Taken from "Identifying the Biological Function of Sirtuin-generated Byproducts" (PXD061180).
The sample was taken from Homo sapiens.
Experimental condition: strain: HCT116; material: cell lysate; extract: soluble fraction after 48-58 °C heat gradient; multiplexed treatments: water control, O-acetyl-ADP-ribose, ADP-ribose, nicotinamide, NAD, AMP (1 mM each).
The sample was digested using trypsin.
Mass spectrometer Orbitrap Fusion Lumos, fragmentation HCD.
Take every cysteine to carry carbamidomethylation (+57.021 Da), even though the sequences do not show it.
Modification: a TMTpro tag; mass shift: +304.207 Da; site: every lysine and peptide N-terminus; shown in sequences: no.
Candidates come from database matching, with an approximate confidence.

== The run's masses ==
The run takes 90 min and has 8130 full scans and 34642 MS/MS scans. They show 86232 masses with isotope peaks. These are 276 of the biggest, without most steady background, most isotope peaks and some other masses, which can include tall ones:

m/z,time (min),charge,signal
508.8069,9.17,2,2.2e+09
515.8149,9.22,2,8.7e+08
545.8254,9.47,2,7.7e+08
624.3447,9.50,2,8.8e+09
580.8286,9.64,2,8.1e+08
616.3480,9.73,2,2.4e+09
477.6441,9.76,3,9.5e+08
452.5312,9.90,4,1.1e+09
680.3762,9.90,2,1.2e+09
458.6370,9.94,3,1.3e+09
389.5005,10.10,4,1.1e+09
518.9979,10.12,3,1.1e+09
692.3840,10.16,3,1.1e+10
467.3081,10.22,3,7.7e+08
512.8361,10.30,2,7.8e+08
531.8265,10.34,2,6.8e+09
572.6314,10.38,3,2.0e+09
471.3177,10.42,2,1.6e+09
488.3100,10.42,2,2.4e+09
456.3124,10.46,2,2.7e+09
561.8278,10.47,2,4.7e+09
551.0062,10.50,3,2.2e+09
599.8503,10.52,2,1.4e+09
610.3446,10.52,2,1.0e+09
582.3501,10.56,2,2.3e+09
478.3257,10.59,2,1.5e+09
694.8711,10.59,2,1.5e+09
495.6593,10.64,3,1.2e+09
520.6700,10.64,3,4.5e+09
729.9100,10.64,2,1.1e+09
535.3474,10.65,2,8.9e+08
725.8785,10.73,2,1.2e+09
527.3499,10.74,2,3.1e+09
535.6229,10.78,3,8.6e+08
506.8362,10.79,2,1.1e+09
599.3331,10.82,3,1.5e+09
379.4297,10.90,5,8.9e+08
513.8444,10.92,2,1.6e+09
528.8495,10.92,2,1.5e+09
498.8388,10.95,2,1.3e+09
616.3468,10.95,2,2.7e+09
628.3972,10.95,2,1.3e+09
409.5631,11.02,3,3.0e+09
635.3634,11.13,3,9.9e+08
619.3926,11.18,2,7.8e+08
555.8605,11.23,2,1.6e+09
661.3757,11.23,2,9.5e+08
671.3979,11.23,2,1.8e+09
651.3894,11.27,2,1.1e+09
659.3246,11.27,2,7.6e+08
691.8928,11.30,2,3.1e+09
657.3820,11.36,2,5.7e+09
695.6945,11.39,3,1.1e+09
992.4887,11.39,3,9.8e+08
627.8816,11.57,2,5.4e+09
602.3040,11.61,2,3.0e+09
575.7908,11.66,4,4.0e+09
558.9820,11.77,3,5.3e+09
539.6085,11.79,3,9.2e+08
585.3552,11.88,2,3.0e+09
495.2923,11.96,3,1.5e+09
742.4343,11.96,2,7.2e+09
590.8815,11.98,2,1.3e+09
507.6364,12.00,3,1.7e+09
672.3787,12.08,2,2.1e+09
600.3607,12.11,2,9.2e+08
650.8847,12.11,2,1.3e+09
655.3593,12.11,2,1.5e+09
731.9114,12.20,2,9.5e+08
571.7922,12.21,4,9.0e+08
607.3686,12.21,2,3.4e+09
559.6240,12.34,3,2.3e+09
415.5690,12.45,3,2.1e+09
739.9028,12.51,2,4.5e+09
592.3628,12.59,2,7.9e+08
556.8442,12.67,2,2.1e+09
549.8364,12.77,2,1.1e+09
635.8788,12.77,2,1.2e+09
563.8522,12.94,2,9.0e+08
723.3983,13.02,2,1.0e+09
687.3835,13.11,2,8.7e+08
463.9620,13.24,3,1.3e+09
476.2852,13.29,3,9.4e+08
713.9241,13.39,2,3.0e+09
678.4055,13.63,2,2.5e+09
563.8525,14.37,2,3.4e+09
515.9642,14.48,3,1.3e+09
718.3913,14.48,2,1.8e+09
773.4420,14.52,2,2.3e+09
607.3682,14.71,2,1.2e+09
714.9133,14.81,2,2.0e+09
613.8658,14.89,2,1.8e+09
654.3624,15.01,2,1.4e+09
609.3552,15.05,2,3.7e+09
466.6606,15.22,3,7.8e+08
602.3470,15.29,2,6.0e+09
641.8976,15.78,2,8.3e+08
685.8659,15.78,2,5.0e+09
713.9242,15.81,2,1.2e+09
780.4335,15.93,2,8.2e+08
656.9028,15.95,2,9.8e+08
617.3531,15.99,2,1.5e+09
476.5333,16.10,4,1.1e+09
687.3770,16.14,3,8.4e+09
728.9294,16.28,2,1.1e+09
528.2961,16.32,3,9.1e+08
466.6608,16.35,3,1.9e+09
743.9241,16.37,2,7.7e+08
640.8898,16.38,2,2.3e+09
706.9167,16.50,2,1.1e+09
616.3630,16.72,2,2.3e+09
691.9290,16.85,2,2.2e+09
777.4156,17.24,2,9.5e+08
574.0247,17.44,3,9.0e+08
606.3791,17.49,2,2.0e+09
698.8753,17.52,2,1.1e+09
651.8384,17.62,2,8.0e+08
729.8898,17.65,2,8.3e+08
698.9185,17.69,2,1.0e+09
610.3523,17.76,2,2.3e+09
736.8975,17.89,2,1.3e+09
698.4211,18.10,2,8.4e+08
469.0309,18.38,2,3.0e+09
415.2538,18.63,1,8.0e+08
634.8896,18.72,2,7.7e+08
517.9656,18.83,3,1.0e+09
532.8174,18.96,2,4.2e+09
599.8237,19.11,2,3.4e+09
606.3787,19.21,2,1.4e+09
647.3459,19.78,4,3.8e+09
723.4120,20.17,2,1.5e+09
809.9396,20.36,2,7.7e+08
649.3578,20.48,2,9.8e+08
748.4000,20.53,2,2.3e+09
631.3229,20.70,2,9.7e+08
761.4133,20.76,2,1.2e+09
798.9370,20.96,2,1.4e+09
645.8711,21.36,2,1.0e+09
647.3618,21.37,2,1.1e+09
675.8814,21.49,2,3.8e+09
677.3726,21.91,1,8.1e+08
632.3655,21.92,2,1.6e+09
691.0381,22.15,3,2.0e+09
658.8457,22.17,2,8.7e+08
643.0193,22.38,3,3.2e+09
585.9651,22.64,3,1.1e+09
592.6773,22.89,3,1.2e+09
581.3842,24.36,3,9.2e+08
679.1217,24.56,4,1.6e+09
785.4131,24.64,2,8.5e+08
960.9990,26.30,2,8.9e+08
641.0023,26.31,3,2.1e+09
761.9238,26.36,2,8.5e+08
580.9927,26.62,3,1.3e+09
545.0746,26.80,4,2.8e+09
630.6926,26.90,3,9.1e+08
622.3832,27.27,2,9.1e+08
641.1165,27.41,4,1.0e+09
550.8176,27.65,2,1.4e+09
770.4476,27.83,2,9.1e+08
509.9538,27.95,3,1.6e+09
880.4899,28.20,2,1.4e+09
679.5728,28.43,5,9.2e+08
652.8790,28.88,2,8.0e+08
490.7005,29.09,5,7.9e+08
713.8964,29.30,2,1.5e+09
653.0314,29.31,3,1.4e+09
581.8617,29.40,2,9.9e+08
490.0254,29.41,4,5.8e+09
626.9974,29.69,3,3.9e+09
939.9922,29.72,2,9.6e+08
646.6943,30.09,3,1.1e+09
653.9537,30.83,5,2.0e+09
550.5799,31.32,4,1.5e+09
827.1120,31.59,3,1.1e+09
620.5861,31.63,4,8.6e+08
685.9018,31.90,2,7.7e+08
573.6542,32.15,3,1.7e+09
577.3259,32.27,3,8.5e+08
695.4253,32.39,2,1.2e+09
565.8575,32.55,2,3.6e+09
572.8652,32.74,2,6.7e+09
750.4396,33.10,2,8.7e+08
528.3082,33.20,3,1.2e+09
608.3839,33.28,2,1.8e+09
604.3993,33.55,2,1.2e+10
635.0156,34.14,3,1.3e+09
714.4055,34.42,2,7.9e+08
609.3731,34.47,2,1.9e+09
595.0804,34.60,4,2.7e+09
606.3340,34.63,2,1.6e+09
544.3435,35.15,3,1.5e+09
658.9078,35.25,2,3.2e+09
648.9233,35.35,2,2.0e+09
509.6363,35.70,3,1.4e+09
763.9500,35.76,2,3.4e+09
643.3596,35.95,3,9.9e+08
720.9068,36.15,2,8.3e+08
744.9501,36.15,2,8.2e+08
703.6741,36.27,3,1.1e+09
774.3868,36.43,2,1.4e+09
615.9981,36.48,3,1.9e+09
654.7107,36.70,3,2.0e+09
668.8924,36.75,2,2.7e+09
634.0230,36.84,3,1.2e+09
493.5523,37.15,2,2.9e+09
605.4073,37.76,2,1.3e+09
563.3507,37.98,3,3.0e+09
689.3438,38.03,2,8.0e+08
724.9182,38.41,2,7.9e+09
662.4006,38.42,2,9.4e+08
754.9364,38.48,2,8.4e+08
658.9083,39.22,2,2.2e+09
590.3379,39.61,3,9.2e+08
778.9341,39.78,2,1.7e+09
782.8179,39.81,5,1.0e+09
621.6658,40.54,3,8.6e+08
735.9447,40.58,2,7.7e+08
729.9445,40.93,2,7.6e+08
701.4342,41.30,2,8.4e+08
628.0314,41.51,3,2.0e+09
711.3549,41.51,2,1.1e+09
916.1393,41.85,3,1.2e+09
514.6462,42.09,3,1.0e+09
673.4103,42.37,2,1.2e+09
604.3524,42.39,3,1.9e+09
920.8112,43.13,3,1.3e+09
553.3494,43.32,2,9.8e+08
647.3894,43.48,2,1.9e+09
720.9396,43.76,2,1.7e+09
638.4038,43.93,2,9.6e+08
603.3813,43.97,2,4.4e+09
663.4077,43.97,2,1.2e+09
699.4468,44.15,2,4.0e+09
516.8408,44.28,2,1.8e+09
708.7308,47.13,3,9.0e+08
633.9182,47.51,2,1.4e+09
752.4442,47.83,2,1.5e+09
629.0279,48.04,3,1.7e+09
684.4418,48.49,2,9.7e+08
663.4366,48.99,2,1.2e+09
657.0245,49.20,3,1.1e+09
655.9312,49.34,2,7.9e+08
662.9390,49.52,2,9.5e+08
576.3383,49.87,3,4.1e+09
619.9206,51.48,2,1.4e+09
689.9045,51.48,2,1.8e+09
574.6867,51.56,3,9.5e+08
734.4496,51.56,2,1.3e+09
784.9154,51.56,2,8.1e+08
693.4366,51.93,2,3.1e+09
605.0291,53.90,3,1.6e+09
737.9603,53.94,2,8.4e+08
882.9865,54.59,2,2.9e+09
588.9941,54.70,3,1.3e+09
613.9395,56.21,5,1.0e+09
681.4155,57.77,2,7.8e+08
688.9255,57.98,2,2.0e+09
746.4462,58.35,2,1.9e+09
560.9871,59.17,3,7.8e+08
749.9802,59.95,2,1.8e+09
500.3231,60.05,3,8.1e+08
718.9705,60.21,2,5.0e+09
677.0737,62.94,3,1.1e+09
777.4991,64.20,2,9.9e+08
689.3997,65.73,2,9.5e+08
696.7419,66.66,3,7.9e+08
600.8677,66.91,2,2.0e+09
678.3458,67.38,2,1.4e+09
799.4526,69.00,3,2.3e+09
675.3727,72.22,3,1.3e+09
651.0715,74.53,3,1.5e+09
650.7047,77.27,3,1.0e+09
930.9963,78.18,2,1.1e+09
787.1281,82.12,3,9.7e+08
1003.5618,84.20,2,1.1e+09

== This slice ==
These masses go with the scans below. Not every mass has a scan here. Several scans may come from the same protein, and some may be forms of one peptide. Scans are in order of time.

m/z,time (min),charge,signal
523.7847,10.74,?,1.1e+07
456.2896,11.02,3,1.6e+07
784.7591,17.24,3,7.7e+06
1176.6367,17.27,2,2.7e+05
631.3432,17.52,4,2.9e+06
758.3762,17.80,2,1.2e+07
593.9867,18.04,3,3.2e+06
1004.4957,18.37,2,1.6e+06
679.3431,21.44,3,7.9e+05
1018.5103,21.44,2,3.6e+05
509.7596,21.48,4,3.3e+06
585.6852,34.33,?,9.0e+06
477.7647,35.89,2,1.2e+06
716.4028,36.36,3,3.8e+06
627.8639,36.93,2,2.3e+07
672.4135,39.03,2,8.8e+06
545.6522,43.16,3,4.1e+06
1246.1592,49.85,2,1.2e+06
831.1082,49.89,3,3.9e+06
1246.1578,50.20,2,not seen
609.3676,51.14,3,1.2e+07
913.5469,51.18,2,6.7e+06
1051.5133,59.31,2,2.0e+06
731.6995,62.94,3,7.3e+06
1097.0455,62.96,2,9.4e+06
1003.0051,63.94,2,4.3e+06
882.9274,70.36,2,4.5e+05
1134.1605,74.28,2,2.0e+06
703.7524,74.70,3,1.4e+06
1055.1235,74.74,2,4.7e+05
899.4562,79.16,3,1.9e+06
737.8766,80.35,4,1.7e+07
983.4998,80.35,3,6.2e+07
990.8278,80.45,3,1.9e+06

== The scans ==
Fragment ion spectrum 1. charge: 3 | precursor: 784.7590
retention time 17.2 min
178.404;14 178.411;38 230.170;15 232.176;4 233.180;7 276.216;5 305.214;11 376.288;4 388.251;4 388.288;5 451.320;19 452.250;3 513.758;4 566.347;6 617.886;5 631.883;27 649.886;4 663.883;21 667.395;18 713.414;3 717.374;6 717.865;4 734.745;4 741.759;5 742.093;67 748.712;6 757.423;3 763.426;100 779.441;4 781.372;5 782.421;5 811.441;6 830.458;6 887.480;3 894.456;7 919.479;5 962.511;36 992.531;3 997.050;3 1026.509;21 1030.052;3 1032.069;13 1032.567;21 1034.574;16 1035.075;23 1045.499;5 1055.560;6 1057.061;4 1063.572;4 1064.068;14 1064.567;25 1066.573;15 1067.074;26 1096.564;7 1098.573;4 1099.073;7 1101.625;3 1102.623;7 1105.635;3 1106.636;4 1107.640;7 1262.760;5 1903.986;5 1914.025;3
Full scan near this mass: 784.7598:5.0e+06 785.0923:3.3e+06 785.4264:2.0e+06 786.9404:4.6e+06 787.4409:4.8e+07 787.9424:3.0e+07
Rank 1: M[Oxidation]AEELKPM[Oxidation]DTDK
Conf.: 90%
Other possibilities: none
Protein: Protein O-GlcNAcase (OGA, O60502)
Annotation: tag ion at 305.214; y1 at 451.320; b1 at 452.250; y6++ at 513.758; y2 at 566.347; b6++ at 663.883; y3 at 667.395; b4-CH4SO at 717.374; precursor-CH4SO+++ at 763.426; b4 at 781.372; y4 at 782.421; b5-CH4SO at 830.458; b5 at 894.456; y6-CH4SO at 962.511; y6 at 1026.509; b6-CH4SO at 1262.760

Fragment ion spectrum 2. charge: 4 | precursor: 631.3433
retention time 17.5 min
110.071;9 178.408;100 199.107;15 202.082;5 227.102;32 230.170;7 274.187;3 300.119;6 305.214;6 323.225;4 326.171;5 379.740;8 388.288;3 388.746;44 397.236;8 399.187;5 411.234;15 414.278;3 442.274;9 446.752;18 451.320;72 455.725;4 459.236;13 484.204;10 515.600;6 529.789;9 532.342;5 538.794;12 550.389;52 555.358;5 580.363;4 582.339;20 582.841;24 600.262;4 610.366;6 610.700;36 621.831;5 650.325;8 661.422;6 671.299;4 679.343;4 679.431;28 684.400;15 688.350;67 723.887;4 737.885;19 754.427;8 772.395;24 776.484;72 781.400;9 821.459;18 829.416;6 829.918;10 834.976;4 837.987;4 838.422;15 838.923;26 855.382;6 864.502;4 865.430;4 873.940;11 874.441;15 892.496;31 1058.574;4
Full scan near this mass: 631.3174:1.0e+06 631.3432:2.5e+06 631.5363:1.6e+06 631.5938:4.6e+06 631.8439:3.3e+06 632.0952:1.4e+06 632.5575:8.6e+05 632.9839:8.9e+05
Rank 1: HLEHAPSPSDVSNAPEVK
Conf.: 99%
Other possibilities: none
Protein: Lysine-specific demethylase 3A (KDM3A, Q9Y4C1)
Annotation: imm H at 110.071; PE-CO internal at 199.107; SN internal at 202.082; PE internal at 227.102; PSD internal at 300.119; tag ion at 305.214; PEV internal at 326.171; y4-H2O++ at 379.740; y4++ at 388.746; PSDV internal at 399.187; b4++ at 411.234; a1 at 414.278; b1 at 442.274; b5++ at 446.752; y1 at 451.320; b10+++ at 459.236; PSPSD internal at 484.204; b7-H2O++ at 529.789; b7++ at 538.794; y2 at 550.389; b2 at 555.358; PSDVSN internal at 600.262; b9-H2O++ at 621.831; y3-H2O at 661.422; b10-H2O++ at 679.343; y3 at 679.431; b3 at 684.400; b10++ at 688.350; y11++ at 723.887; b11++ at 737.885; b12-H2O++ at 772.395; y4 at 776.484; b12++ at 781.400; b4 at 821.459; b13-H2O++ at 829.416; b13-H2O++ isotope at 829.918; b13++ at 838.422; b13++ isotope at 838.923; a5 at 864.502; b14-NH3++ at 865.430; b14++ at 873.940; b14++ isotope at 874.441; b5 at 892.496; b7-H2O at 1058.574

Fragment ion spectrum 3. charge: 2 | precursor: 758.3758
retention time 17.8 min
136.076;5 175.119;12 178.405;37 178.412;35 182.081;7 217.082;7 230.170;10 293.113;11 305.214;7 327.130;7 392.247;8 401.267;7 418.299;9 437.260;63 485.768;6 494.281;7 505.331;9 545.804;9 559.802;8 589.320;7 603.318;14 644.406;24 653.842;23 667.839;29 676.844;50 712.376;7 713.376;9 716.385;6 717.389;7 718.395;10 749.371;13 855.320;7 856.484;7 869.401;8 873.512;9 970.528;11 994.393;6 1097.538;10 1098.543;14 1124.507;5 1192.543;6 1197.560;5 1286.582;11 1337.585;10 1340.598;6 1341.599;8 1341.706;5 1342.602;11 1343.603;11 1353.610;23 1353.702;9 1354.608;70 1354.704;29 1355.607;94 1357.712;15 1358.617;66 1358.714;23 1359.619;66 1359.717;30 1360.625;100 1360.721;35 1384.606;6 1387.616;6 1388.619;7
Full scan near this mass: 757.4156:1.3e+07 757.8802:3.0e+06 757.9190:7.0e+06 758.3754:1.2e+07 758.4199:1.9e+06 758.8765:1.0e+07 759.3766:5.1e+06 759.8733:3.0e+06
Rank 1: SIRPDNMSEY
Conf.: 99%
Other possibilities: none
Protein: Histone deacetylase 2 (HDAC2, Q92769) (or a close relative)
Annotation: imm Y at 136.076; y1 at 182.081; y2-H2O at 293.113; tag ion at 305.214; PDN internal at 327.130; b1 at 392.247; b5++ at 437.260; b6-NH3++ at 485.768; b6++ at 494.281; b2 at 505.331; b7++ at 559.802; b8++ at 603.318; b3-NH3 at 644.406; b9++ at 667.839; precursor-H2O++ at 749.371; y7 at 855.320; b5-NH3 at 856.484; b5 at 873.512; b6-NH3 at 970.528; y8-NH3 at 994.393; y9 at 1124.507

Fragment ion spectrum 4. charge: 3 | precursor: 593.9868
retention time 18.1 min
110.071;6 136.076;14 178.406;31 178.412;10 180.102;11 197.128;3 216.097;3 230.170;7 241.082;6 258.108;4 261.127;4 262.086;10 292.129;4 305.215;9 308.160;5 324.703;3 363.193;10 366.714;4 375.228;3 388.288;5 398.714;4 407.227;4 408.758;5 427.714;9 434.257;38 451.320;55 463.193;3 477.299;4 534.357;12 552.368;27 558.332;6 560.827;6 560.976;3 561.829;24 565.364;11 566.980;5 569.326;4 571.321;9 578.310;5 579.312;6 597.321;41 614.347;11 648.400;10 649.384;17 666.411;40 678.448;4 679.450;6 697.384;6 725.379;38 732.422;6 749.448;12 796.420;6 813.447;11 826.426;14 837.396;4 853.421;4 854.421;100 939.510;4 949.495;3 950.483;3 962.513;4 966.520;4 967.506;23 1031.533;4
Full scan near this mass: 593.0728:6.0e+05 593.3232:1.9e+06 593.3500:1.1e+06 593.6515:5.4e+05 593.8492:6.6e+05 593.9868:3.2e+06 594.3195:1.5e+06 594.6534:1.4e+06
Rank 1: EYQELM[Oxidation]NTK
Conf.: 99%
Other possibilities: none
Protein: Keratin, type II cytoskeletal 5 (KRT5, P13647) (or a close relative), a common contaminant
Annotation: imm Y at 136.076; NT internal at 216.097; QE internal at 258.108; LM[Oxidation] internal at 261.127; M[Oxidation]N internal at 262.086; YQ internal at 292.129; tag ion at 305.215; y3-H2O++ at 324.703; y4-CH4SO++ at 375.228; y4-NH3++ at 398.714; y4++ at 407.227; b1 at 434.257; y1 at 451.320; y2-H2O at 534.357; y2 at 552.368; a2 at 569.326; b2-H2O at 579.312; b2 at 597.321; y3-H2O at 648.400; y3-NH3 at 649.384; y3 at 666.411; a3 at 697.384; b3 at 725.379; y4-CH4SO at 749.448; y4-NH3 at 796.420; y4 at 813.447; a4 at 826.426; b4-NH3 at 837.396; b4 at 854.421; a5 at 939.510; b5-H2O at 949.495; b5-NH3 at 950.483; b5 at 967.506

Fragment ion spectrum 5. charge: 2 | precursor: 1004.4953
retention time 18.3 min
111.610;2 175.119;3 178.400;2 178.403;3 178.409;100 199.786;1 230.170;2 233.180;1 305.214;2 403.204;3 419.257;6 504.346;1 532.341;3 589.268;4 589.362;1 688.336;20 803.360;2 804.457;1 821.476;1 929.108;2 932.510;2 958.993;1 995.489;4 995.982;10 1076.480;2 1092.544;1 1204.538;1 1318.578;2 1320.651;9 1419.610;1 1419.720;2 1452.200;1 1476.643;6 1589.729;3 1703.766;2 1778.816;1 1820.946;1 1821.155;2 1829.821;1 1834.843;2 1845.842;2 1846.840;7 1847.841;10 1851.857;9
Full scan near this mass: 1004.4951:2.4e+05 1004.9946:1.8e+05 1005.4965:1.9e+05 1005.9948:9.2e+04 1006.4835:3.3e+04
Rank 1: NLGTNQCLDVGENNR
Conf.: 99%
Other possibilities: none
Protein: Polypeptide N-acetylgalactosaminyltransferase 6 (GALNT6, Q8NCL4)
Annotation: y1 at 175.119; tag ion at 305.214; y3 at 403.204; b1 at 419.257; a2 at 504.346; b2 at 532.341; y5 at 589.268; b3 at 589.362; y6 at 688.336; y7 at 803.360; b5 at 804.457; b6 at 932.510; precursor-H2O++ at 995.489; precursor-NH3++ at 995.982; y9 at 1076.480; b7 at 1092.544; y10 at 1204.538; y11 at 1318.578; b9 at 1320.651; b10 at 1419.720; y13 at 1476.643; y14 at 1589.729

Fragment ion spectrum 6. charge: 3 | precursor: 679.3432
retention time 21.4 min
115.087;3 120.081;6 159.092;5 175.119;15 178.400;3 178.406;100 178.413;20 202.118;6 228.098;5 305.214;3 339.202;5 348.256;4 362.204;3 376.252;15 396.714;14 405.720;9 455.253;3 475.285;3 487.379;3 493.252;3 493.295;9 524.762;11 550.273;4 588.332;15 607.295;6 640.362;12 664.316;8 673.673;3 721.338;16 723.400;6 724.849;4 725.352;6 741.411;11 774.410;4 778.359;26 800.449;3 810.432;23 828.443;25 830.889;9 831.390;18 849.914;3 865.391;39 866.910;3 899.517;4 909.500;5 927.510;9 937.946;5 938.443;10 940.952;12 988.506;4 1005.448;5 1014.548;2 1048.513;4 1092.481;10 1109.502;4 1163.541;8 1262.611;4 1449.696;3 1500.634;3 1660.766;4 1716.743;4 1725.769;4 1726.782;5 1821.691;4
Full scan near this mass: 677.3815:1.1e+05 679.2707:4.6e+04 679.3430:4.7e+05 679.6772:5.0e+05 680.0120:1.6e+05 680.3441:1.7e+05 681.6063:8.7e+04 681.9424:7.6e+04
Rank 1: TSFTSVSRSGGGGGGGFGR via the M+1 peak
Conf.: 90%
Other possibilities: none
Protein: Keratin, type II cytoskeletal 5 (KRT5, P13647) (or a close relative), a common contaminant
Annotation: imm F at 120.081; y1 at 175.119; tag ion at 305.214; b2-H2O at 475.285; y5 at 493.252; b2 at 493.295; y6 at 550.273; y7 at 607.295; b3 at 640.362; y8 at 664.316; y9 at 721.338; b4-H2O at 723.400; b4 at 741.411; y10 at 778.359; a5 at 800.449; b5-H2O at 810.432; b5 at 828.443; y11 at 865.391; a6 at 899.517; b6-H2O at 909.500; b6 at 927.510; b7 at 1014.548

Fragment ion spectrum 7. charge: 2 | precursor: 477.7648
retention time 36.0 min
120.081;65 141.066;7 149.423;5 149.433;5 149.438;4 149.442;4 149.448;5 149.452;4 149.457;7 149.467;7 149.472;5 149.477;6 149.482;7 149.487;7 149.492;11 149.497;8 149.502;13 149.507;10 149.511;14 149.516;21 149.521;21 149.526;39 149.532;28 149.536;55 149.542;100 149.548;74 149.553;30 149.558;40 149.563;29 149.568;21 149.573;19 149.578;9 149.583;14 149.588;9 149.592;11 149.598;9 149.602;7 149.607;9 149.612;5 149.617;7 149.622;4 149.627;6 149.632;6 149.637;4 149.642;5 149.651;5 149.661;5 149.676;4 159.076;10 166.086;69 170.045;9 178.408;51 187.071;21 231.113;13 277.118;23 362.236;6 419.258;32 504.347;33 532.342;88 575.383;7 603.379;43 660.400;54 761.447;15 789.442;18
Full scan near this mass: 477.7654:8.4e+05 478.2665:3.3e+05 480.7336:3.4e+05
Rank 1: GGLAGEF
Conf.: 98%
Other possibilities: none
Protein: Protein O-GlcNAcase (OGA, O60502)
Annotation: imm F at 120.081; y1 at 166.086; y2-H2O at 277.118; b1 at 362.236; b2 at 419.258; a3 at 504.347; b3 at 532.342; a4 at 575.383; b4 at 603.379; b5 at 660.400; a6 at 761.447; b6 at 789.442

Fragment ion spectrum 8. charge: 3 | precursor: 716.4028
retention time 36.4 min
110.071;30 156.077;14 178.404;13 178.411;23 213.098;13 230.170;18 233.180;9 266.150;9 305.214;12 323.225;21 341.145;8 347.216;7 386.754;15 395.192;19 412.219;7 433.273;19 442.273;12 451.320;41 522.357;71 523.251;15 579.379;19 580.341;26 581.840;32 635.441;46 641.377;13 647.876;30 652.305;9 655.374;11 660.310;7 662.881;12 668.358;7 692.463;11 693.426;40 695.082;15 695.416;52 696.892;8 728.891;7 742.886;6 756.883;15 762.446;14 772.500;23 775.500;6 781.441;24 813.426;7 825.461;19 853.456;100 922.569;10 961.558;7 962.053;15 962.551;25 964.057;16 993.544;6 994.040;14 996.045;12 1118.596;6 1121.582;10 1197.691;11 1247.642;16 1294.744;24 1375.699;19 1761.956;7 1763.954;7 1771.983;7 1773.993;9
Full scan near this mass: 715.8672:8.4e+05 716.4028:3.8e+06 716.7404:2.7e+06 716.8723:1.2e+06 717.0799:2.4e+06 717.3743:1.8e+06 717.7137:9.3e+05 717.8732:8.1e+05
Rank 1: QFLCPPAEQHLAK
Conf.: 99%
Other possibilities: none
Protein: Codanin-1 (CDAN1, Q8IWY9)
Annotation: imm H at 110.071; PPA internal at 266.150; tag ion at 305.214; y4++ at 386.754; PPAE internal at 395.192; b1 at 433.273; y5-NH3++ at 442.273; y1 at 451.320; y2 at 522.357; PPAEQ internal at 523.251; b2 at 580.341; y3 at 635.441; y9++ at 647.876; PPAEQH internal at 660.310; b3 at 693.426; b10++ at 756.883; y4 at 772.500; b11++ at 813.426; a4 at 825.461; b4 at 853.456; b7 at 1118.596; y8 at 1197.691; b8 at 1247.642; y9 at 1294.744; b9 at 1375.699
Another precursor seems to contribute: DFTLPQDVGH (2+), giving y1 at 156.077; y2 at 213.098; y6 at 652.305; b3 at 668.358; b4 at 781.441; b7 at 1121.582

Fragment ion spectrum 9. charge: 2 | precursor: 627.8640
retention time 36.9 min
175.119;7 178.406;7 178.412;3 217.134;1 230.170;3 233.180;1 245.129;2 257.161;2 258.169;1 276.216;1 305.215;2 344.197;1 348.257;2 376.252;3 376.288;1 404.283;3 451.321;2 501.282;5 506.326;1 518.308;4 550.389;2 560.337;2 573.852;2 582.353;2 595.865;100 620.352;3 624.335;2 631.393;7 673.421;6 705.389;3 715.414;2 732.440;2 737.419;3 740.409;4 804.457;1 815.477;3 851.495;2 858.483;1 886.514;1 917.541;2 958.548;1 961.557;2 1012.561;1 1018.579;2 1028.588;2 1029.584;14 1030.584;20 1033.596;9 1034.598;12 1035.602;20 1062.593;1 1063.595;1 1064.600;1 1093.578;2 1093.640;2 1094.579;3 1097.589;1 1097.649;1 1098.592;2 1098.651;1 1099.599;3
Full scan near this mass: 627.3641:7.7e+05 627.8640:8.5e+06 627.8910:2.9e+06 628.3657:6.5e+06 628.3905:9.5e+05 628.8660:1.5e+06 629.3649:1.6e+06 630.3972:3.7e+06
Rank 1: AM[Oxidation]TIPFVR
Conf.: 80%
Other possibilities: none
Protein: Trifunctional enzyme subunit alpha, mitochondrial (HADHA, P40939), if the peptide is right
Annotation: y1 at 175.119; y2-NH3 at 257.161; tag ion at 305.215; a1 at 348.257; b1 at 376.252; y4-NH3 at 501.282; y4 at 518.308; b3-CH4SO at 560.337; precursor-CH4SO++ at 595.865; b3 at 624.335; y5 at 631.393; b4-CH4SO at 673.421; y6-NH3 at 715.414; y6 at 732.440; b4 at 737.419; y7-CH4SO at 815.477; b6-CH4SO at 917.541; b7-H2O at 1062.593; b7-H2O isotope at 1063.595; b7-H2O 2nd isotope at 1064.600

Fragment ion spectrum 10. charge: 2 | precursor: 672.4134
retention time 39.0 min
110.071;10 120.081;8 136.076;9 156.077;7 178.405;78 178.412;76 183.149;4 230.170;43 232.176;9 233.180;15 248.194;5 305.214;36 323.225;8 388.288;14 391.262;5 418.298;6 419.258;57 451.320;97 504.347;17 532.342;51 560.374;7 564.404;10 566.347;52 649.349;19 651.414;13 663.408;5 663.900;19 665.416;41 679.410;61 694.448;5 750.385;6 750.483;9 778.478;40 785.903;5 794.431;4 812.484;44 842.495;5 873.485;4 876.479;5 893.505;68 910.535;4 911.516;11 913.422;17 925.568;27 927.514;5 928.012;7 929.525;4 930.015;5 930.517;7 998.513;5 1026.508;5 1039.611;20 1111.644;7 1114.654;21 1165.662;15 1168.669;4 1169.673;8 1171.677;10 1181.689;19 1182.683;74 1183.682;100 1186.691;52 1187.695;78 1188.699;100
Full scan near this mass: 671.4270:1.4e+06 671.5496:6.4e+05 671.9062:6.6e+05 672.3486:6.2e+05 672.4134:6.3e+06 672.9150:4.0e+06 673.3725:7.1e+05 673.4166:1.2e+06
Rank 1: GAVFVDK
Conf.: 80%
Other possibilities: none
Protein: Trafficking protein particle complex subunit 12 (TRAPPC12, Q8WVT3), if the peptide is right
Annotation: imm F at 120.081; tag ion at 305.214; y1 at 451.320; a3 at 504.347; b3 at 532.342; y2 at 566.347; a4 at 651.414; precursor-H2O++ at 663.408; precursor-NH3++ at 663.900; y3 at 665.416; b4 at 679.410; a5 at 750.483; b5 at 778.478; y4 at 812.484; b6 at 893.505

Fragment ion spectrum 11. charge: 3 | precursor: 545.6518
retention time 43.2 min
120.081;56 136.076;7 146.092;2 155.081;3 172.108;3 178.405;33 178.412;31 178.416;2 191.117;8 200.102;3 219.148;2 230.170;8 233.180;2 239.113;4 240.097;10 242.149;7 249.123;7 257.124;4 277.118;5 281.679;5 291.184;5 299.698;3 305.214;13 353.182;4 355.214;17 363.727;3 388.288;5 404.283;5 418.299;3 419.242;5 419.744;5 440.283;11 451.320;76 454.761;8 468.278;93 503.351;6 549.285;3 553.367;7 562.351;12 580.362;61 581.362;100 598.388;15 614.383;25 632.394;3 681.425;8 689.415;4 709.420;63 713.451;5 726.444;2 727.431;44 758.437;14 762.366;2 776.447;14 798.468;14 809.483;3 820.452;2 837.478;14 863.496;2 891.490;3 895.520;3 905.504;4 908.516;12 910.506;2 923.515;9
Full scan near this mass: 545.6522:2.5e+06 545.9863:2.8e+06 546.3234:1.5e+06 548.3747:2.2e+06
Rank 1: YLQQAFEK
Conf.: 99%
Other possibilities: none
Protein: Zinc finger protein 281 (ZNF281, Q9Y2X9)
Annotation: imm F at 120.081; imm Y at 136.076; QA-CO internal at 172.108; QA internal at 200.102; LQ internal at 242.149; FE-CO internal at 249.123; QQ internal at 257.124; FE internal at 277.118; y2-H2O++ at 281.679; tag ion at 305.214; y3-H2O++ at 355.214; a1 at 440.283; y1 at 451.320; y5-H2O++ at 454.761; b1 at 468.278; a2 at 553.367; y2-H2O at 562.351; y2 at 580.362; b2 at 581.362; a3 at 681.425; b3 at 709.420; y3 at 727.431; y4 at 798.468; a4 at 809.483; b4-NH3 at 820.452; b4 at 837.478; b5-NH3 at 891.490; b5 at 908.516

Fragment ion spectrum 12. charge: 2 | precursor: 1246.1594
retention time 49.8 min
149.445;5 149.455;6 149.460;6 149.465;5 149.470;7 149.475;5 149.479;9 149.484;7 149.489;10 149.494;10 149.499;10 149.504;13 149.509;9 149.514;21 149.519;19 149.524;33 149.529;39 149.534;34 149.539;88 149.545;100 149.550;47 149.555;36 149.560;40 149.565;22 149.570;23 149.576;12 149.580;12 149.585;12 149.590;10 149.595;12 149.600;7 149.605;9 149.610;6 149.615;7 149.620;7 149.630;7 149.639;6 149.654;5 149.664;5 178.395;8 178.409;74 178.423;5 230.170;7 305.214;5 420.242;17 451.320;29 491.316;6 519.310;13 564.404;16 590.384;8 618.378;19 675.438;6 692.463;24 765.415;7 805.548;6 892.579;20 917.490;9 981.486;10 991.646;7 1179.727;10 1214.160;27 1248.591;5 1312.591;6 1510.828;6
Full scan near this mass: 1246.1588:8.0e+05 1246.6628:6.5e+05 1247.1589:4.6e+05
Rank 1: DVVM[Oxidation]TDSEDSTVSIQIK
Conf.: 99%
Other possibilities: none
Protein: Protein O-GlcNAcase (OGA, O60502)
Annotation: tag ion at 305.214; b1 at 420.242; y1 at 451.320; a2 at 491.316; b2 at 519.310; y2 at 564.404; a3 at 590.384; b3 at 618.378; y3-NH3 at 675.438; y3 at 692.463; b4 at 765.415; y4 at 805.548; y5 at 892.579; b6-CH4SO at 917.490; b6 at 981.486; y6 at 991.646; y8 at 1179.727; precursor-CH4SO++ at 1214.160; b9-CH4SO at 1248.591; b9 at 1312.591; y11 at 1510.828

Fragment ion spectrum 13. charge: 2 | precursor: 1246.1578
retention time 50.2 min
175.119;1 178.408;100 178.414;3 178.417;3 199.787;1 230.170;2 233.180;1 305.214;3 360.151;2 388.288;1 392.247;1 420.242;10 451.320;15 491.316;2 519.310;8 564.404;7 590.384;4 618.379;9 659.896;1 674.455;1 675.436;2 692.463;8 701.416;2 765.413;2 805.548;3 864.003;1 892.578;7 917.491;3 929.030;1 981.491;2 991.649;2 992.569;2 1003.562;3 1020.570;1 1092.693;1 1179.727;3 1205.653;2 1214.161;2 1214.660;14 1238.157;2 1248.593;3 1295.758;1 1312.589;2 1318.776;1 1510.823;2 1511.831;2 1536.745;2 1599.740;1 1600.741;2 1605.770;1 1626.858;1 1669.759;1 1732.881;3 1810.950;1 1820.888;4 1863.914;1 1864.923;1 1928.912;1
Same precursor as scan 12 and at about the same time. Shared peaks include scan 12's y1, y2, y3, y4, y5, y6, y8 and y11.
Rank 1: DVVM[Oxidation]TDSEDSTVSIQIK
Conf.: 99%
Other possibilities: none
Protein: Protein O-GlcNAcase (OGA, O60502)
Annotation: tag ion at 305.214; a1 at 392.247; b1 at 420.242; y1 at 451.320; a2 at 491.316; b2 at 519.310; y2 at 564.404; a3 at 590.384; b3 at 618.379; y3-H2O at 674.455; y3-NH3 at 675.436; y3 at 692.463; b4-CH4SO at 701.416; b4 at 765.413; y4 at 805.548; y5 at 892.578; b6-CH4SO at 917.491; b6 at 981.491; y6 at 991.649; y7 at 1092.693; y8 at 1179.727; precursor-CH4SO++ at 1214.161; b9-CH4SO at 1248.593; b9 at 1312.589; y11 at 1510.823; y11 isotope at 1511.831; b12 at 1599.740; b12 isotope at 1600.741; b15-CH4SO at 1863.914; b15-CH4SO isotope at 1864.923

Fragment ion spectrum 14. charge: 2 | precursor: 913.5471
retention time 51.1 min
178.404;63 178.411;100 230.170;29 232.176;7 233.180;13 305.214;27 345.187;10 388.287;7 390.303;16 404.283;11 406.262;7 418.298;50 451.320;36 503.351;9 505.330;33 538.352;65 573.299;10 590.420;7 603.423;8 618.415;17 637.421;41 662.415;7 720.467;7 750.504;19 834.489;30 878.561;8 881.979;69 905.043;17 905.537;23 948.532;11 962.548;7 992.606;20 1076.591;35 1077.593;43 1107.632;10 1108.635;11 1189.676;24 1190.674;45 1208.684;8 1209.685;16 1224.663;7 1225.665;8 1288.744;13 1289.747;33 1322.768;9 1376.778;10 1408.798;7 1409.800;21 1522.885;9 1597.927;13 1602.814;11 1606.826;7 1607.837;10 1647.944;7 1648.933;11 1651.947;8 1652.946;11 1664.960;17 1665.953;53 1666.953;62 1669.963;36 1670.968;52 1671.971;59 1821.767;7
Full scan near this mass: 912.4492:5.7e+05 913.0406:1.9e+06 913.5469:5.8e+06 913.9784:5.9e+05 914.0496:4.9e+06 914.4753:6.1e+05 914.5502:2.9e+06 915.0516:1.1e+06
Rank 1: LSLTDNQIVSK
Conf.: 99%
Other possibilities: none
Protein: Lysine-specific demethylase 3A (KDM3A, Q9Y4C1)
Annotation: tag ion at 305.214; a1 at 390.303; b1 at 418.298; y1 at 451.320; b2 at 505.330; y2 at 538.352; a3 at 590.420; b3 at 618.415; y3 at 637.421; y4 at 750.504; b5 at 834.489; y5 at 878.561; b6 at 948.532; y6 at 992.606; b7 at 1076.591; b7 isotope at 1077.593; y7 at 1107.632; y7 isotope at 1108.635; b8 at 1189.676; y8-H2O at 1190.674; y8 at 1208.684; b9 at 1288.744; y10 at 1408.798

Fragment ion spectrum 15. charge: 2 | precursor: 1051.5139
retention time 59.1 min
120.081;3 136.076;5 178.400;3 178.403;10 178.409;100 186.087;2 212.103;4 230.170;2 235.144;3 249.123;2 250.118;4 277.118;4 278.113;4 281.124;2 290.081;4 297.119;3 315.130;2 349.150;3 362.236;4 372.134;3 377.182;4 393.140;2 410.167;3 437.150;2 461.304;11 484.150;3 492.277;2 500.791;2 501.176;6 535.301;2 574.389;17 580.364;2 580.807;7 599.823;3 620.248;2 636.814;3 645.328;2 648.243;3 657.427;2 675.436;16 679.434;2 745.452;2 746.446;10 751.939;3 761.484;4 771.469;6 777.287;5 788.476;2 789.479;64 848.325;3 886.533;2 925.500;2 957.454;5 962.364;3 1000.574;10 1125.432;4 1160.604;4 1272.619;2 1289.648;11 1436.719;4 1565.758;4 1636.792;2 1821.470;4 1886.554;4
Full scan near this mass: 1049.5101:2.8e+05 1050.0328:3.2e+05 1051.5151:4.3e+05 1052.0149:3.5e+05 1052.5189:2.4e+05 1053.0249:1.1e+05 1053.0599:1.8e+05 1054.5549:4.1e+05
Rank 1: GVLTNPNCEFEANYVA
Conf.: 99%
Other possibilities: none
Protein: Protein O-GlcNAcase (OGA, O60502)
Annotation: imm F at 120.081; imm Y at 136.076; EAN-H2O internal at 297.119; EAN internal at 315.130; ANY internal at 349.150; b1 at 362.236; PNC internal at 372.134; NYV internal at 377.182; CEF internal at 437.150; b2 at 461.304; PNCE internal at 501.176; b3 at 574.389; PNCEF internal at 648.243; b4-H2O at 657.427; b4 at 675.436; a5 at 761.484; b5-H2O at 771.469; PNCEFE internal at 777.287; b5 at 789.479; b6 at 886.533; b7 at 1000.574; b8 at 1160.604; b9-NH3 at 1272.619; b9 at 1289.648; b10 at 1436.719; b11 at 1565.758; b12 at 1636.792

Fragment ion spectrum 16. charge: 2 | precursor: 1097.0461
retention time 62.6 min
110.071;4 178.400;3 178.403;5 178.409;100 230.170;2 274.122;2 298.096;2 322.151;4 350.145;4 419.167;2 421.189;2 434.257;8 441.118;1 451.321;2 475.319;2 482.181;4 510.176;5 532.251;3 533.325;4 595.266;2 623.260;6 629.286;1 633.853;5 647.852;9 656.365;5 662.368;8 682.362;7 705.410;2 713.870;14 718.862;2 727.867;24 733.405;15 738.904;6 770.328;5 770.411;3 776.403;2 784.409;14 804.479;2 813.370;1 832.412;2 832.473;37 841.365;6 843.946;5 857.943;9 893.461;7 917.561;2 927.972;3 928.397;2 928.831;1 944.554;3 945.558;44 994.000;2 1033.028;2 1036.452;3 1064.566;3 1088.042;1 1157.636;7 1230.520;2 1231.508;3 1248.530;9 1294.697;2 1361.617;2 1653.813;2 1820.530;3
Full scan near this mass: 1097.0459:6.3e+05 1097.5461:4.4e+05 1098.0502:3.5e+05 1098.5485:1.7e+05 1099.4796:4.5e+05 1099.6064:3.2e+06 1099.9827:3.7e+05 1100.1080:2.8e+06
Rank 1: EVEAVIPDHCIFASNTS
Conf.: 99%
Other possibilities: none
Protein: Trifunctional enzyme subunit alpha, mitochondrial (HADHA, P40939)
Annotation: imm H at 110.071; CI internal at 274.122; HC internal at 298.096; PDH internal at 350.145; CIF internal at 421.189; b1 at 434.257; PDHC internal at 510.176; b2 at 533.325; PDHCI internal at 623.260; b9++ at 647.852; b3 at 662.368; a4 at 705.410; b10-H2O++ at 718.862; b10++ at 727.867; b4 at 733.405; PDHCIF internal at 770.328; b11++ at 784.409; a5 at 804.479; b5 at 832.473; b12++ at 857.943; b13++ at 893.461; a6 at 917.561; b14-H2O++ at 927.972; b6 at 945.558; b15++ at 994.000; y9 at 1036.452; precursor-H2O++ at 1088.042; b8 at 1157.636; y11-H2O at 1230.520; y11-NH3 at 1231.508; y11 at 1248.530; b9 at 1294.697; y12 at 1361.617

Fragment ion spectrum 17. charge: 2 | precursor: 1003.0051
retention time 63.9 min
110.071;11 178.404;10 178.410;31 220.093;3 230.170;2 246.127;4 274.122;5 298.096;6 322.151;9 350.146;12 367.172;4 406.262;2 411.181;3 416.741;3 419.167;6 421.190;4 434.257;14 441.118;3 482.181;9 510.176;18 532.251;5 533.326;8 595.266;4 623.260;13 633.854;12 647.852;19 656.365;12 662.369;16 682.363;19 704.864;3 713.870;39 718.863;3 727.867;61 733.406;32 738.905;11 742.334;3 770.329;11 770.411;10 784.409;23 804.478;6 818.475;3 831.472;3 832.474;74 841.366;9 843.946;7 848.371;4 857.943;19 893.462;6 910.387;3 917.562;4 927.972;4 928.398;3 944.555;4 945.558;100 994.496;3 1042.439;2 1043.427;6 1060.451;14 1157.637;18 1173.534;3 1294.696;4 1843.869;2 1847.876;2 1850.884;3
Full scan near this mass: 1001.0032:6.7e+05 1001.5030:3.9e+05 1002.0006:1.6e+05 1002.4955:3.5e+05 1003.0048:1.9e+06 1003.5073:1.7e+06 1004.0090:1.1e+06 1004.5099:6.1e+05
Against scan 16, the neutral mass is about 188.08 Da lighter. Shared peaks include scan 16's b6, b8, b9, b9++, b10++, b11++, b12++ and b13++. Moved by the same mass: scan 16's y9 to 848.371 (y7 here), y11 to 1060.451 (y9 here), y12 to 1173.534 (y10 here).
Rank 1: EVEAVIPDHCIFASN
Conf.: 99%
Other possibilities: none
Protein: Trifunctional enzyme subunit alpha, mitochondrial (HADHA, P40939)
Annotation: imm H at 110.071; y2 at 220.093; CI-CO internal at 246.127; CI internal at 274.122; HC internal at 298.096; PDH internal at 350.146; a1 at 406.262; HCI internal at 411.181; CIF internal at 421.190; b1 at 434.257; PDHC internal at 510.176; b2 at 533.326; PDHCI internal at 623.260; b9++ at 647.852; b3 at 662.369; b10-H2O++ at 718.863; b10++ at 727.867; b4 at 733.406; PDHCIF internal at 770.329; b11++ at 784.409; a5 at 804.478; b5 at 832.474; y7 at 848.371; b12++ at 857.943; b13++ at 893.462; a6 at 917.562; b14-H2O++ at 927.972; b6 at 945.558; precursor-NH3++ at 994.496; y9-H2O at 1042.439; y9-NH3 at 1043.427; y9 at 1060.451; b8 at 1157.637; y10 at 1173.534; b9 at 1294.696

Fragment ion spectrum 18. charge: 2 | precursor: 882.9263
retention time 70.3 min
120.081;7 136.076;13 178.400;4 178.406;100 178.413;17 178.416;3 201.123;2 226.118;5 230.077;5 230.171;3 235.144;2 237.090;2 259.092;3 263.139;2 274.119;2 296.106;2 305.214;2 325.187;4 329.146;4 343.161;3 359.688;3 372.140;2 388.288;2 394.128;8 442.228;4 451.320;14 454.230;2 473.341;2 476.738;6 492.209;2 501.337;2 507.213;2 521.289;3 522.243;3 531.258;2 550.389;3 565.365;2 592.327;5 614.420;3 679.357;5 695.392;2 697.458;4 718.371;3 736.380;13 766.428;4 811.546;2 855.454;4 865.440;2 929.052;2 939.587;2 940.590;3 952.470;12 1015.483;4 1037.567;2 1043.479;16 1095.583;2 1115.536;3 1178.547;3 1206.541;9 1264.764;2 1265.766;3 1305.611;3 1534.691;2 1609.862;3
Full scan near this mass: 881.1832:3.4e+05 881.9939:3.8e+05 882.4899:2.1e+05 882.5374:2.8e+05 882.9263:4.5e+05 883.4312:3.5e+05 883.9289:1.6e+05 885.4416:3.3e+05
Rank 1: SEASGFCYVNDIV
Conf.: 99%
Other possibilities: none
Protein: Histone deacetylase 2 (HDAC2, Q92769) (or a close relative)
Annotation: imm F at 120.081; imm Y at 136.076; tag ion at 305.214; VND internal at 329.146; NDI internal at 343.161; y4-H2O at 442.228; YVND internal at 492.209; b2 at 521.289; b3 at 592.327; b4 at 679.357; b5-H2O at 718.371; b5 at 736.380; b6-H2O at 865.440; a7 at 1015.483; b7 at 1043.479; a8 at 1178.547; b8 at 1206.541; b9 at 1305.611; b11 at 1534.691

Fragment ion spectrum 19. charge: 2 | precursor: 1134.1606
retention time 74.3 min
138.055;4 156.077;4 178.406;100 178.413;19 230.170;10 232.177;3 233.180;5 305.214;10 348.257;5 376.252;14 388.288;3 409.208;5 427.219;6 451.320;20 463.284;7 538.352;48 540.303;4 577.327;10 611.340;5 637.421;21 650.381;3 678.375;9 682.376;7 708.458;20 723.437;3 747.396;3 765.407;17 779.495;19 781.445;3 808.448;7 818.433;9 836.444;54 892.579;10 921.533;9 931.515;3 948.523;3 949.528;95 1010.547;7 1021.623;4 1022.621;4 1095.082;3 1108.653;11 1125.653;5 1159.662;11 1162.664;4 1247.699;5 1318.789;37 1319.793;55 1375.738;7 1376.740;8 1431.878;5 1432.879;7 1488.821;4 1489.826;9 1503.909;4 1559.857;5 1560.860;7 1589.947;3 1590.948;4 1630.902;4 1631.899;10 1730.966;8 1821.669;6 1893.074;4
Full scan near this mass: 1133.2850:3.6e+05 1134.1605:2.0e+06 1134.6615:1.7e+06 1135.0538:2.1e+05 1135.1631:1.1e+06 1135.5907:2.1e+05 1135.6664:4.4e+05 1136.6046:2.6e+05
Rank 1: ASNTSALPISEIAAVSK
Conf.: 99%
Other possibilities: none
Protein: Trifunctional enzyme subunit alpha, mitochondrial (HADHA, P40939)
Annotation: tag ion at 305.214; a1 at 348.257; b1 at 376.252; PISE internal at 427.219; y1 at 451.320; b2 at 463.284; y2 at 538.352; PISEI internal at 540.303; b3 at 577.327; PISEIA internal at 611.340; y3 at 637.421; a4 at 650.381; b4 at 678.375; y4 at 708.458; b5-H2O at 747.396; b5 at 765.407; y5 at 779.495; a6 at 808.448; b6-H2O at 818.433; b6 at 836.444; y6 at 892.579; a7 at 921.533; b7-H2O at 931.515; b7 at 949.528; y7 at 1021.623; y7 isotope at 1022.621; y8 at 1108.653; precursor-NH3++ at 1125.653; b9 at 1159.662; y10 at 1318.789; y10 isotope at 1319.793; b11 at 1375.738; b11 isotope at 1376.740; y11 at 1431.878; y11 isotope at 1432.879; b12 at 1488.821; b13 at 1559.857; b13 isotope at 1560.860; y13 at 1589.947; y13 isotope at 1590.948; b14 at 1630.902

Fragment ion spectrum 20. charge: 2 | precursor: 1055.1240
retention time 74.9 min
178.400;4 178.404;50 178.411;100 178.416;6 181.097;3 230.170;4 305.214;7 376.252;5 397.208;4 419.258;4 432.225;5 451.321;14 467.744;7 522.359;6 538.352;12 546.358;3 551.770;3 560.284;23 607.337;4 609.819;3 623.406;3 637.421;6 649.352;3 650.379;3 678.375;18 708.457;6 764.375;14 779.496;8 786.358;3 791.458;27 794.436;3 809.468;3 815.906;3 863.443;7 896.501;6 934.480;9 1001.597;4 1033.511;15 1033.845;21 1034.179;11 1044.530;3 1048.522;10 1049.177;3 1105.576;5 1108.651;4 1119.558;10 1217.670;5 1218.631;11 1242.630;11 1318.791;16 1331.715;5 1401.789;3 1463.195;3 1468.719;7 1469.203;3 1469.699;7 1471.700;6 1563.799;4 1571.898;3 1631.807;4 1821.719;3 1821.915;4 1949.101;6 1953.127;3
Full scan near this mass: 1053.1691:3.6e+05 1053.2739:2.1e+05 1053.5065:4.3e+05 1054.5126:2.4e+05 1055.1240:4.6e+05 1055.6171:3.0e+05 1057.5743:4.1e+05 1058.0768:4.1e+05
Against scan 19, this peptide measures about 158.07 Da lighter. Recurring here: that scan's y1, y2, y3, y4, y5, y8 and y10. Moved by the same mass: scan 19's b3 to 419.258 (b1 here), b5 to 607.337 (b3 here), b6 to 678.375 (b4 here), b7 to 791.458 (b5 here), b9 to 1001.597 (b7 here).
Rank 1: NTSALPISEIAAVSK
Conf.: 99%
Other possibilities: none
Protein: Trifunctional enzyme subunit alpha, mitochondrial (HADHA, P40939)
Annotation: tag ion at 305.214; b1 at 419.258; y1 at 451.321; y2 at 538.352; b3 at 607.337; y3 at 637.421; a4 at 650.379; b4 at 678.375; y4 at 708.457; y5 at 779.496; b5 at 791.458; b7 at 1001.597; y8 at 1108.651; b9 at 1217.670; y10 at 1318.791; b11 at 1401.789; b13 at 1571.898

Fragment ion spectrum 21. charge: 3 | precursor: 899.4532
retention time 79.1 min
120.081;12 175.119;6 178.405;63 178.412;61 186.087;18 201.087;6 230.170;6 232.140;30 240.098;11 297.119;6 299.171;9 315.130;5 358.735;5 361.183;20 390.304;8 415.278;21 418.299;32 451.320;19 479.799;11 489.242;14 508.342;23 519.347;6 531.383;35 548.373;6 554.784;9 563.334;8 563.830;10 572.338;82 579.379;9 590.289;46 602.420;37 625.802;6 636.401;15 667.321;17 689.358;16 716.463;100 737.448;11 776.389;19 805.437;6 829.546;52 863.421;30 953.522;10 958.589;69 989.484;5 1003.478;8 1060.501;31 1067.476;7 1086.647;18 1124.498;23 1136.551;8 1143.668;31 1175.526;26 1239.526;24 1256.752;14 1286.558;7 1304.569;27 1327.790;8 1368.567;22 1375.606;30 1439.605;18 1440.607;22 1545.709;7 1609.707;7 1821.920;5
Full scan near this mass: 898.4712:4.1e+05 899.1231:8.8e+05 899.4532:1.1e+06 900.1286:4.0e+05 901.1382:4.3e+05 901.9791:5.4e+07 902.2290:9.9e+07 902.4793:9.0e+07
Rank 1: ILANLEQGLAEDGGM[Oxidation]SSVTQEGR via the M+1 peak
Conf.: 99%
Other possibilities: none
Protein: Trafficking protein particle complex subunit 12 (TRAPPC12, Q8WVT3)
Annotation: y1 at 175.119; AN internal at 186.087; AE internal at 201.087; y2 at 232.140; EQG-H2O internal at 297.119; LAN internal at 299.171; EQG internal at 315.130; y3 at 361.183; a1 at 390.304; b1 at 418.299; y4 at 489.242; b2 at 531.383; y5 at 590.289; b3 at 602.420; y6 at 689.358; b4 at 716.463; y7 at 776.389; b5 at 829.546; y8 at 863.421; b6 at 958.589; y10-CH4SO at 1003.478; y11-CH4SO at 1060.501; y10 at 1067.476; b7 at 1086.647; y11 at 1124.498; b8 at 1143.668; y12-CH4SO at 1175.526; y12 at 1239.526; b9 at 1256.752; y13-CH4SO at 1304.569; b10 at 1327.790; y13 at 1368.567; y14-CH4SO at 1375.606; y14 at 1439.605; y14 isotope at 1440.607; y16-CH4SO at 1545.709; y16 at 1609.707

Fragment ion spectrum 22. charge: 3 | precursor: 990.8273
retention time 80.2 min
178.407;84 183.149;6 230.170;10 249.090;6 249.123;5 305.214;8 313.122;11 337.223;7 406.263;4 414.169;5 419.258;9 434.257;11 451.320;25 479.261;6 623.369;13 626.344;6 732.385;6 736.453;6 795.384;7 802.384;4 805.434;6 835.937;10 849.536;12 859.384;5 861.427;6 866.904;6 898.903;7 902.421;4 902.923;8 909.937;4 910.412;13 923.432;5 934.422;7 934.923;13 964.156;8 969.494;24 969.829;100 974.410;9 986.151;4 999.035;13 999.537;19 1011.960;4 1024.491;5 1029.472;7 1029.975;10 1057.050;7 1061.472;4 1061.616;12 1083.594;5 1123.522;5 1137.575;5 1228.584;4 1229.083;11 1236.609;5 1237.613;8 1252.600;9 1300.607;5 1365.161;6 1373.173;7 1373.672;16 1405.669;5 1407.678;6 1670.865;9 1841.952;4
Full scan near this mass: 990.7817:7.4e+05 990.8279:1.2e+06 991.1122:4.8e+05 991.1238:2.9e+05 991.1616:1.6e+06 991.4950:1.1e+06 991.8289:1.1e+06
Rank 1: EM[Oxidation]YDDGVGLPFQSQPDLIGDK, carrying a sodium ion in place of a proton (+21.982 Da) at an undetermined site
Conf.: 40%
Other possibilities: none
Protein: Protein O-GlcNAcase (OGA, O60502), if the peptide is right
Annotation: tag ion at 305.214; a1 at 406.263; b1 at 434.257; y1 at 451.320; y3 at 623.369; y4 at 736.453; b4-CH4SO at 795.384; y12++ at 835.937; y5 at 849.536; b4 at 859.384; b5-CH4SO at 910.412; precursor-CH4SO+++ at 969.494; b5 at 974.410; y16++ at 999.035; y16++ isotope at 999.537; y7 at 1083.594; b8-CH4SO at 1123.522; b9-CH4SO at 1236.609; b9 at 1300.607; y12 at 1670.865

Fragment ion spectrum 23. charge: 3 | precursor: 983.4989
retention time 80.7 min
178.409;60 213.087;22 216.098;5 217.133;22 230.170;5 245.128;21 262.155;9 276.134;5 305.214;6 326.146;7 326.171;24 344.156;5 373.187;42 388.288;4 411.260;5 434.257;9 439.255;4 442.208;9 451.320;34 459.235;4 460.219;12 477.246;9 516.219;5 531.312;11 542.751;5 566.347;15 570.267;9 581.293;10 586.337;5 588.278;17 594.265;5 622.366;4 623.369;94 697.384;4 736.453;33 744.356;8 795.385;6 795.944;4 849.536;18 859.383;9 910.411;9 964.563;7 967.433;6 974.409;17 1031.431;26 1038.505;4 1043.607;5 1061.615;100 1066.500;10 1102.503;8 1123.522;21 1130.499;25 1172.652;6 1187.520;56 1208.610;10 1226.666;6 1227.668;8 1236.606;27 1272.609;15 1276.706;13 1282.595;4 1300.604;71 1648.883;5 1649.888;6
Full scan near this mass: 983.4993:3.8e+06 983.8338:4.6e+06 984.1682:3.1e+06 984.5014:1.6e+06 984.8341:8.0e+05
Rank 1: EM[Oxidation]YDDGVGLPFQSQPDLIGDK
Conf.: 99%
Other possibilities: none
Protein: Protein O-GlcNAcase (OGA, O60502)
Annotation: PD internal at 213.087; QS internal at 216.098; PF-CO internal at 217.133; PF internal at 245.128; FQ internal at 276.134; tag ion at 305.214; QSQ-H2O internal at 326.146; PDL internal at 326.171; QSQ internal at 344.156; PFQ internal at 373.187; b1 at 434.257; PDLI internal at 439.255; y1 at 451.320; PFQS internal at 460.219; y7++ at 531.312; y2 at 566.347; b2 at 581.293; y8-H2O++ at 586.337; PFQSQ internal at 588.278; y3 at 623.369; y4 at 736.453; b3 at 744.356; b4-CH4SO at 795.385; y5 at 849.536; b4 at 859.383; b5-CH4SO at 910.411; y6 at 964.563; b6-CH4SO at 967.433; b5 at 974.409; b6 at 1031.431; y7-H2O at 1043.607; y7 at 1061.615; b7-CH4SO at 1066.500; a7 at 1102.503; b8-CH4SO at 1123.522; b7 at 1130.499; y8-NH3 at 1172.652; b8 at 1187.520; b9-CH4SO at 1236.606; a9 at 1272.609; y9 at 1276.706; b9-H2O at 1282.595; b9 at 1300.604; y12 at 1648.883; y12 isotope at 1649.888

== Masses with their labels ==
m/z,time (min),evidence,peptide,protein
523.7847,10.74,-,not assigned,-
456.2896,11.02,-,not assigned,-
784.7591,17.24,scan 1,M[Oxidation]AEELKPM[Oxidation]DTDK,OGA
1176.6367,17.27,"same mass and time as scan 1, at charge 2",M[Oxidation]AEELKPM[Oxidation]DTDK,OGA
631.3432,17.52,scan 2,HLEHAPSPSDVSNAPEVK,KDM3A
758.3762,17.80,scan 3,SIRPDNMSEY,HDAC2 (or a close relative)
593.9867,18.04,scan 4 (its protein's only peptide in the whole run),EYQELM[Oxidation]NTK,"KRT5 (or a close relative), a contaminant (rests on one peptide)"
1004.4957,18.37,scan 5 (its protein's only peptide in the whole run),NLGTNQCLDVGENNR,GALNT6 (rests on one peptide)
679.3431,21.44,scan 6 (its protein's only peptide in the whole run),TSFTSVSRSGGGGGGGFGR via the M+1 peak,"KRT5 (or a close relative), a contaminant (rests on one peptide)"
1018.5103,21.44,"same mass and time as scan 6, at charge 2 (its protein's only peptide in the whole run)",TSFTSVSRSGGGGGGGFGR via the M+1 peak,"KRT5 (or a close relative), a contaminant (rests on one peptide)"
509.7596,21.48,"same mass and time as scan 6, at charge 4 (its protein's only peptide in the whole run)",TSFTSVSRSGGGGGGGFGR via the M+1 peak,"KRT5 (or a close relative), a contaminant (rests on one peptide)"
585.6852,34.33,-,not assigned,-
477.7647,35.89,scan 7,GGLAGEF,OGA
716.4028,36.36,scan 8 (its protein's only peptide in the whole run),QFLCPPAEQHLAK,CDAN1 (rests on one peptide)
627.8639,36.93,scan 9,AM[Oxidation]TIPFVR (uncertain),"HADHA, if the peptide is right"
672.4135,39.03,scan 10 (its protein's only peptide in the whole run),GAVFVDK (uncertain),"TRAPPC12, if the peptide is right (rests on one peptide)"
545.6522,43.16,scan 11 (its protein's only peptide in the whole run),YLQQAFEK,ZNF281 (rests on one peptide)
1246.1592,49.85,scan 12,DVVM[Oxidation]TDSEDSTVSIQIK,OGA
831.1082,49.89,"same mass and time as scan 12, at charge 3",DVVM[Oxidation]TDSEDSTVSIQIK,OGA
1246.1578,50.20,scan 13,DVVM[Oxidation]TDSEDSTVSIQIK,OGA
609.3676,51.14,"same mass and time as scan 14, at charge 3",LSLTDNQIVSK,KDM3A
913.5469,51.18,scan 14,LSLTDNQIVSK,KDM3A
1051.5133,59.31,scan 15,GVLTNPNCEFEANYVA,OGA
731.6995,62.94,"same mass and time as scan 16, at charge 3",EVEAVIPDHCIFASNTS,HADHA
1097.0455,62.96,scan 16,EVEAVIPDHCIFASNTS,HADHA
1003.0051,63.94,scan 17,EVEAVIPDHCIFASN,HADHA
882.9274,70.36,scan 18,SEASGFCYVNDIV,HDAC2 (or a close relative)
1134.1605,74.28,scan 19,ASNTSALPISEIAAVSK,HADHA
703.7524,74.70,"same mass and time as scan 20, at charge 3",NTSALPISEIAAVSK,HADHA
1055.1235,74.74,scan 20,NTSALPISEIAAVSK,HADHA
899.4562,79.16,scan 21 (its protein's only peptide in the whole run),ILANLEQGLAEDGGM[Oxidation]SSVTQEGR via the M+1 peak,TRAPPC12 (rests on one peptide)
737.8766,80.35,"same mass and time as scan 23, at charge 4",EM[Oxidation]YDDGVGLPFQSQPDLIGDK,OGA
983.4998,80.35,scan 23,EM[Oxidation]YDDGVGLPFQSQPDLIGDK,OGA
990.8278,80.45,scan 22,"EM[Oxidation]YDDGVGLPFQSQPDLIGDK and a sodium ion in place of a proton (+21.982 Da), position not fixed by the fragments (only a guess)","OGA, if the peptide is right"

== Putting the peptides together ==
- Scans 1, 7, 12, 13, 15 and 23: 5 peptides of Protein O-GlcNAcase (OGA, O60502). These scans cover residues 309-324, 342-358, 492-503, 683-689 and 734-754 of its 916 residues. Scan 22 may belong here too.
- Scans 2 and 14: 2 peptides of Lysine-specific demethylase 3A (KDM3A, Q9Y4C1). These scans cover residues 158-168 and 439-456 of its 1321 residues.
- Scans 3 and 18: 2 peptides of Histone deacetylase 2 (HDAC2, Q92769). These scans cover residues 79-88 and 146-158 of its 488 residues. Each could also come from a close relative.
- Scans 4 and 6: 2 peptides of Keratin, type II cytoskeletal 5 (KRT5, P13647), a common contaminant. These scans cover residues 30-48 and 452-460 of its 590 residues.
- Scans 16, 17, 19 and 20: 4 peptides of Trifunctional enzyme subunit alpha, mitochondrial (HADHA, P40939). These scans cover residues 461-489 of its 763 residues. Scan 9 may belong here too.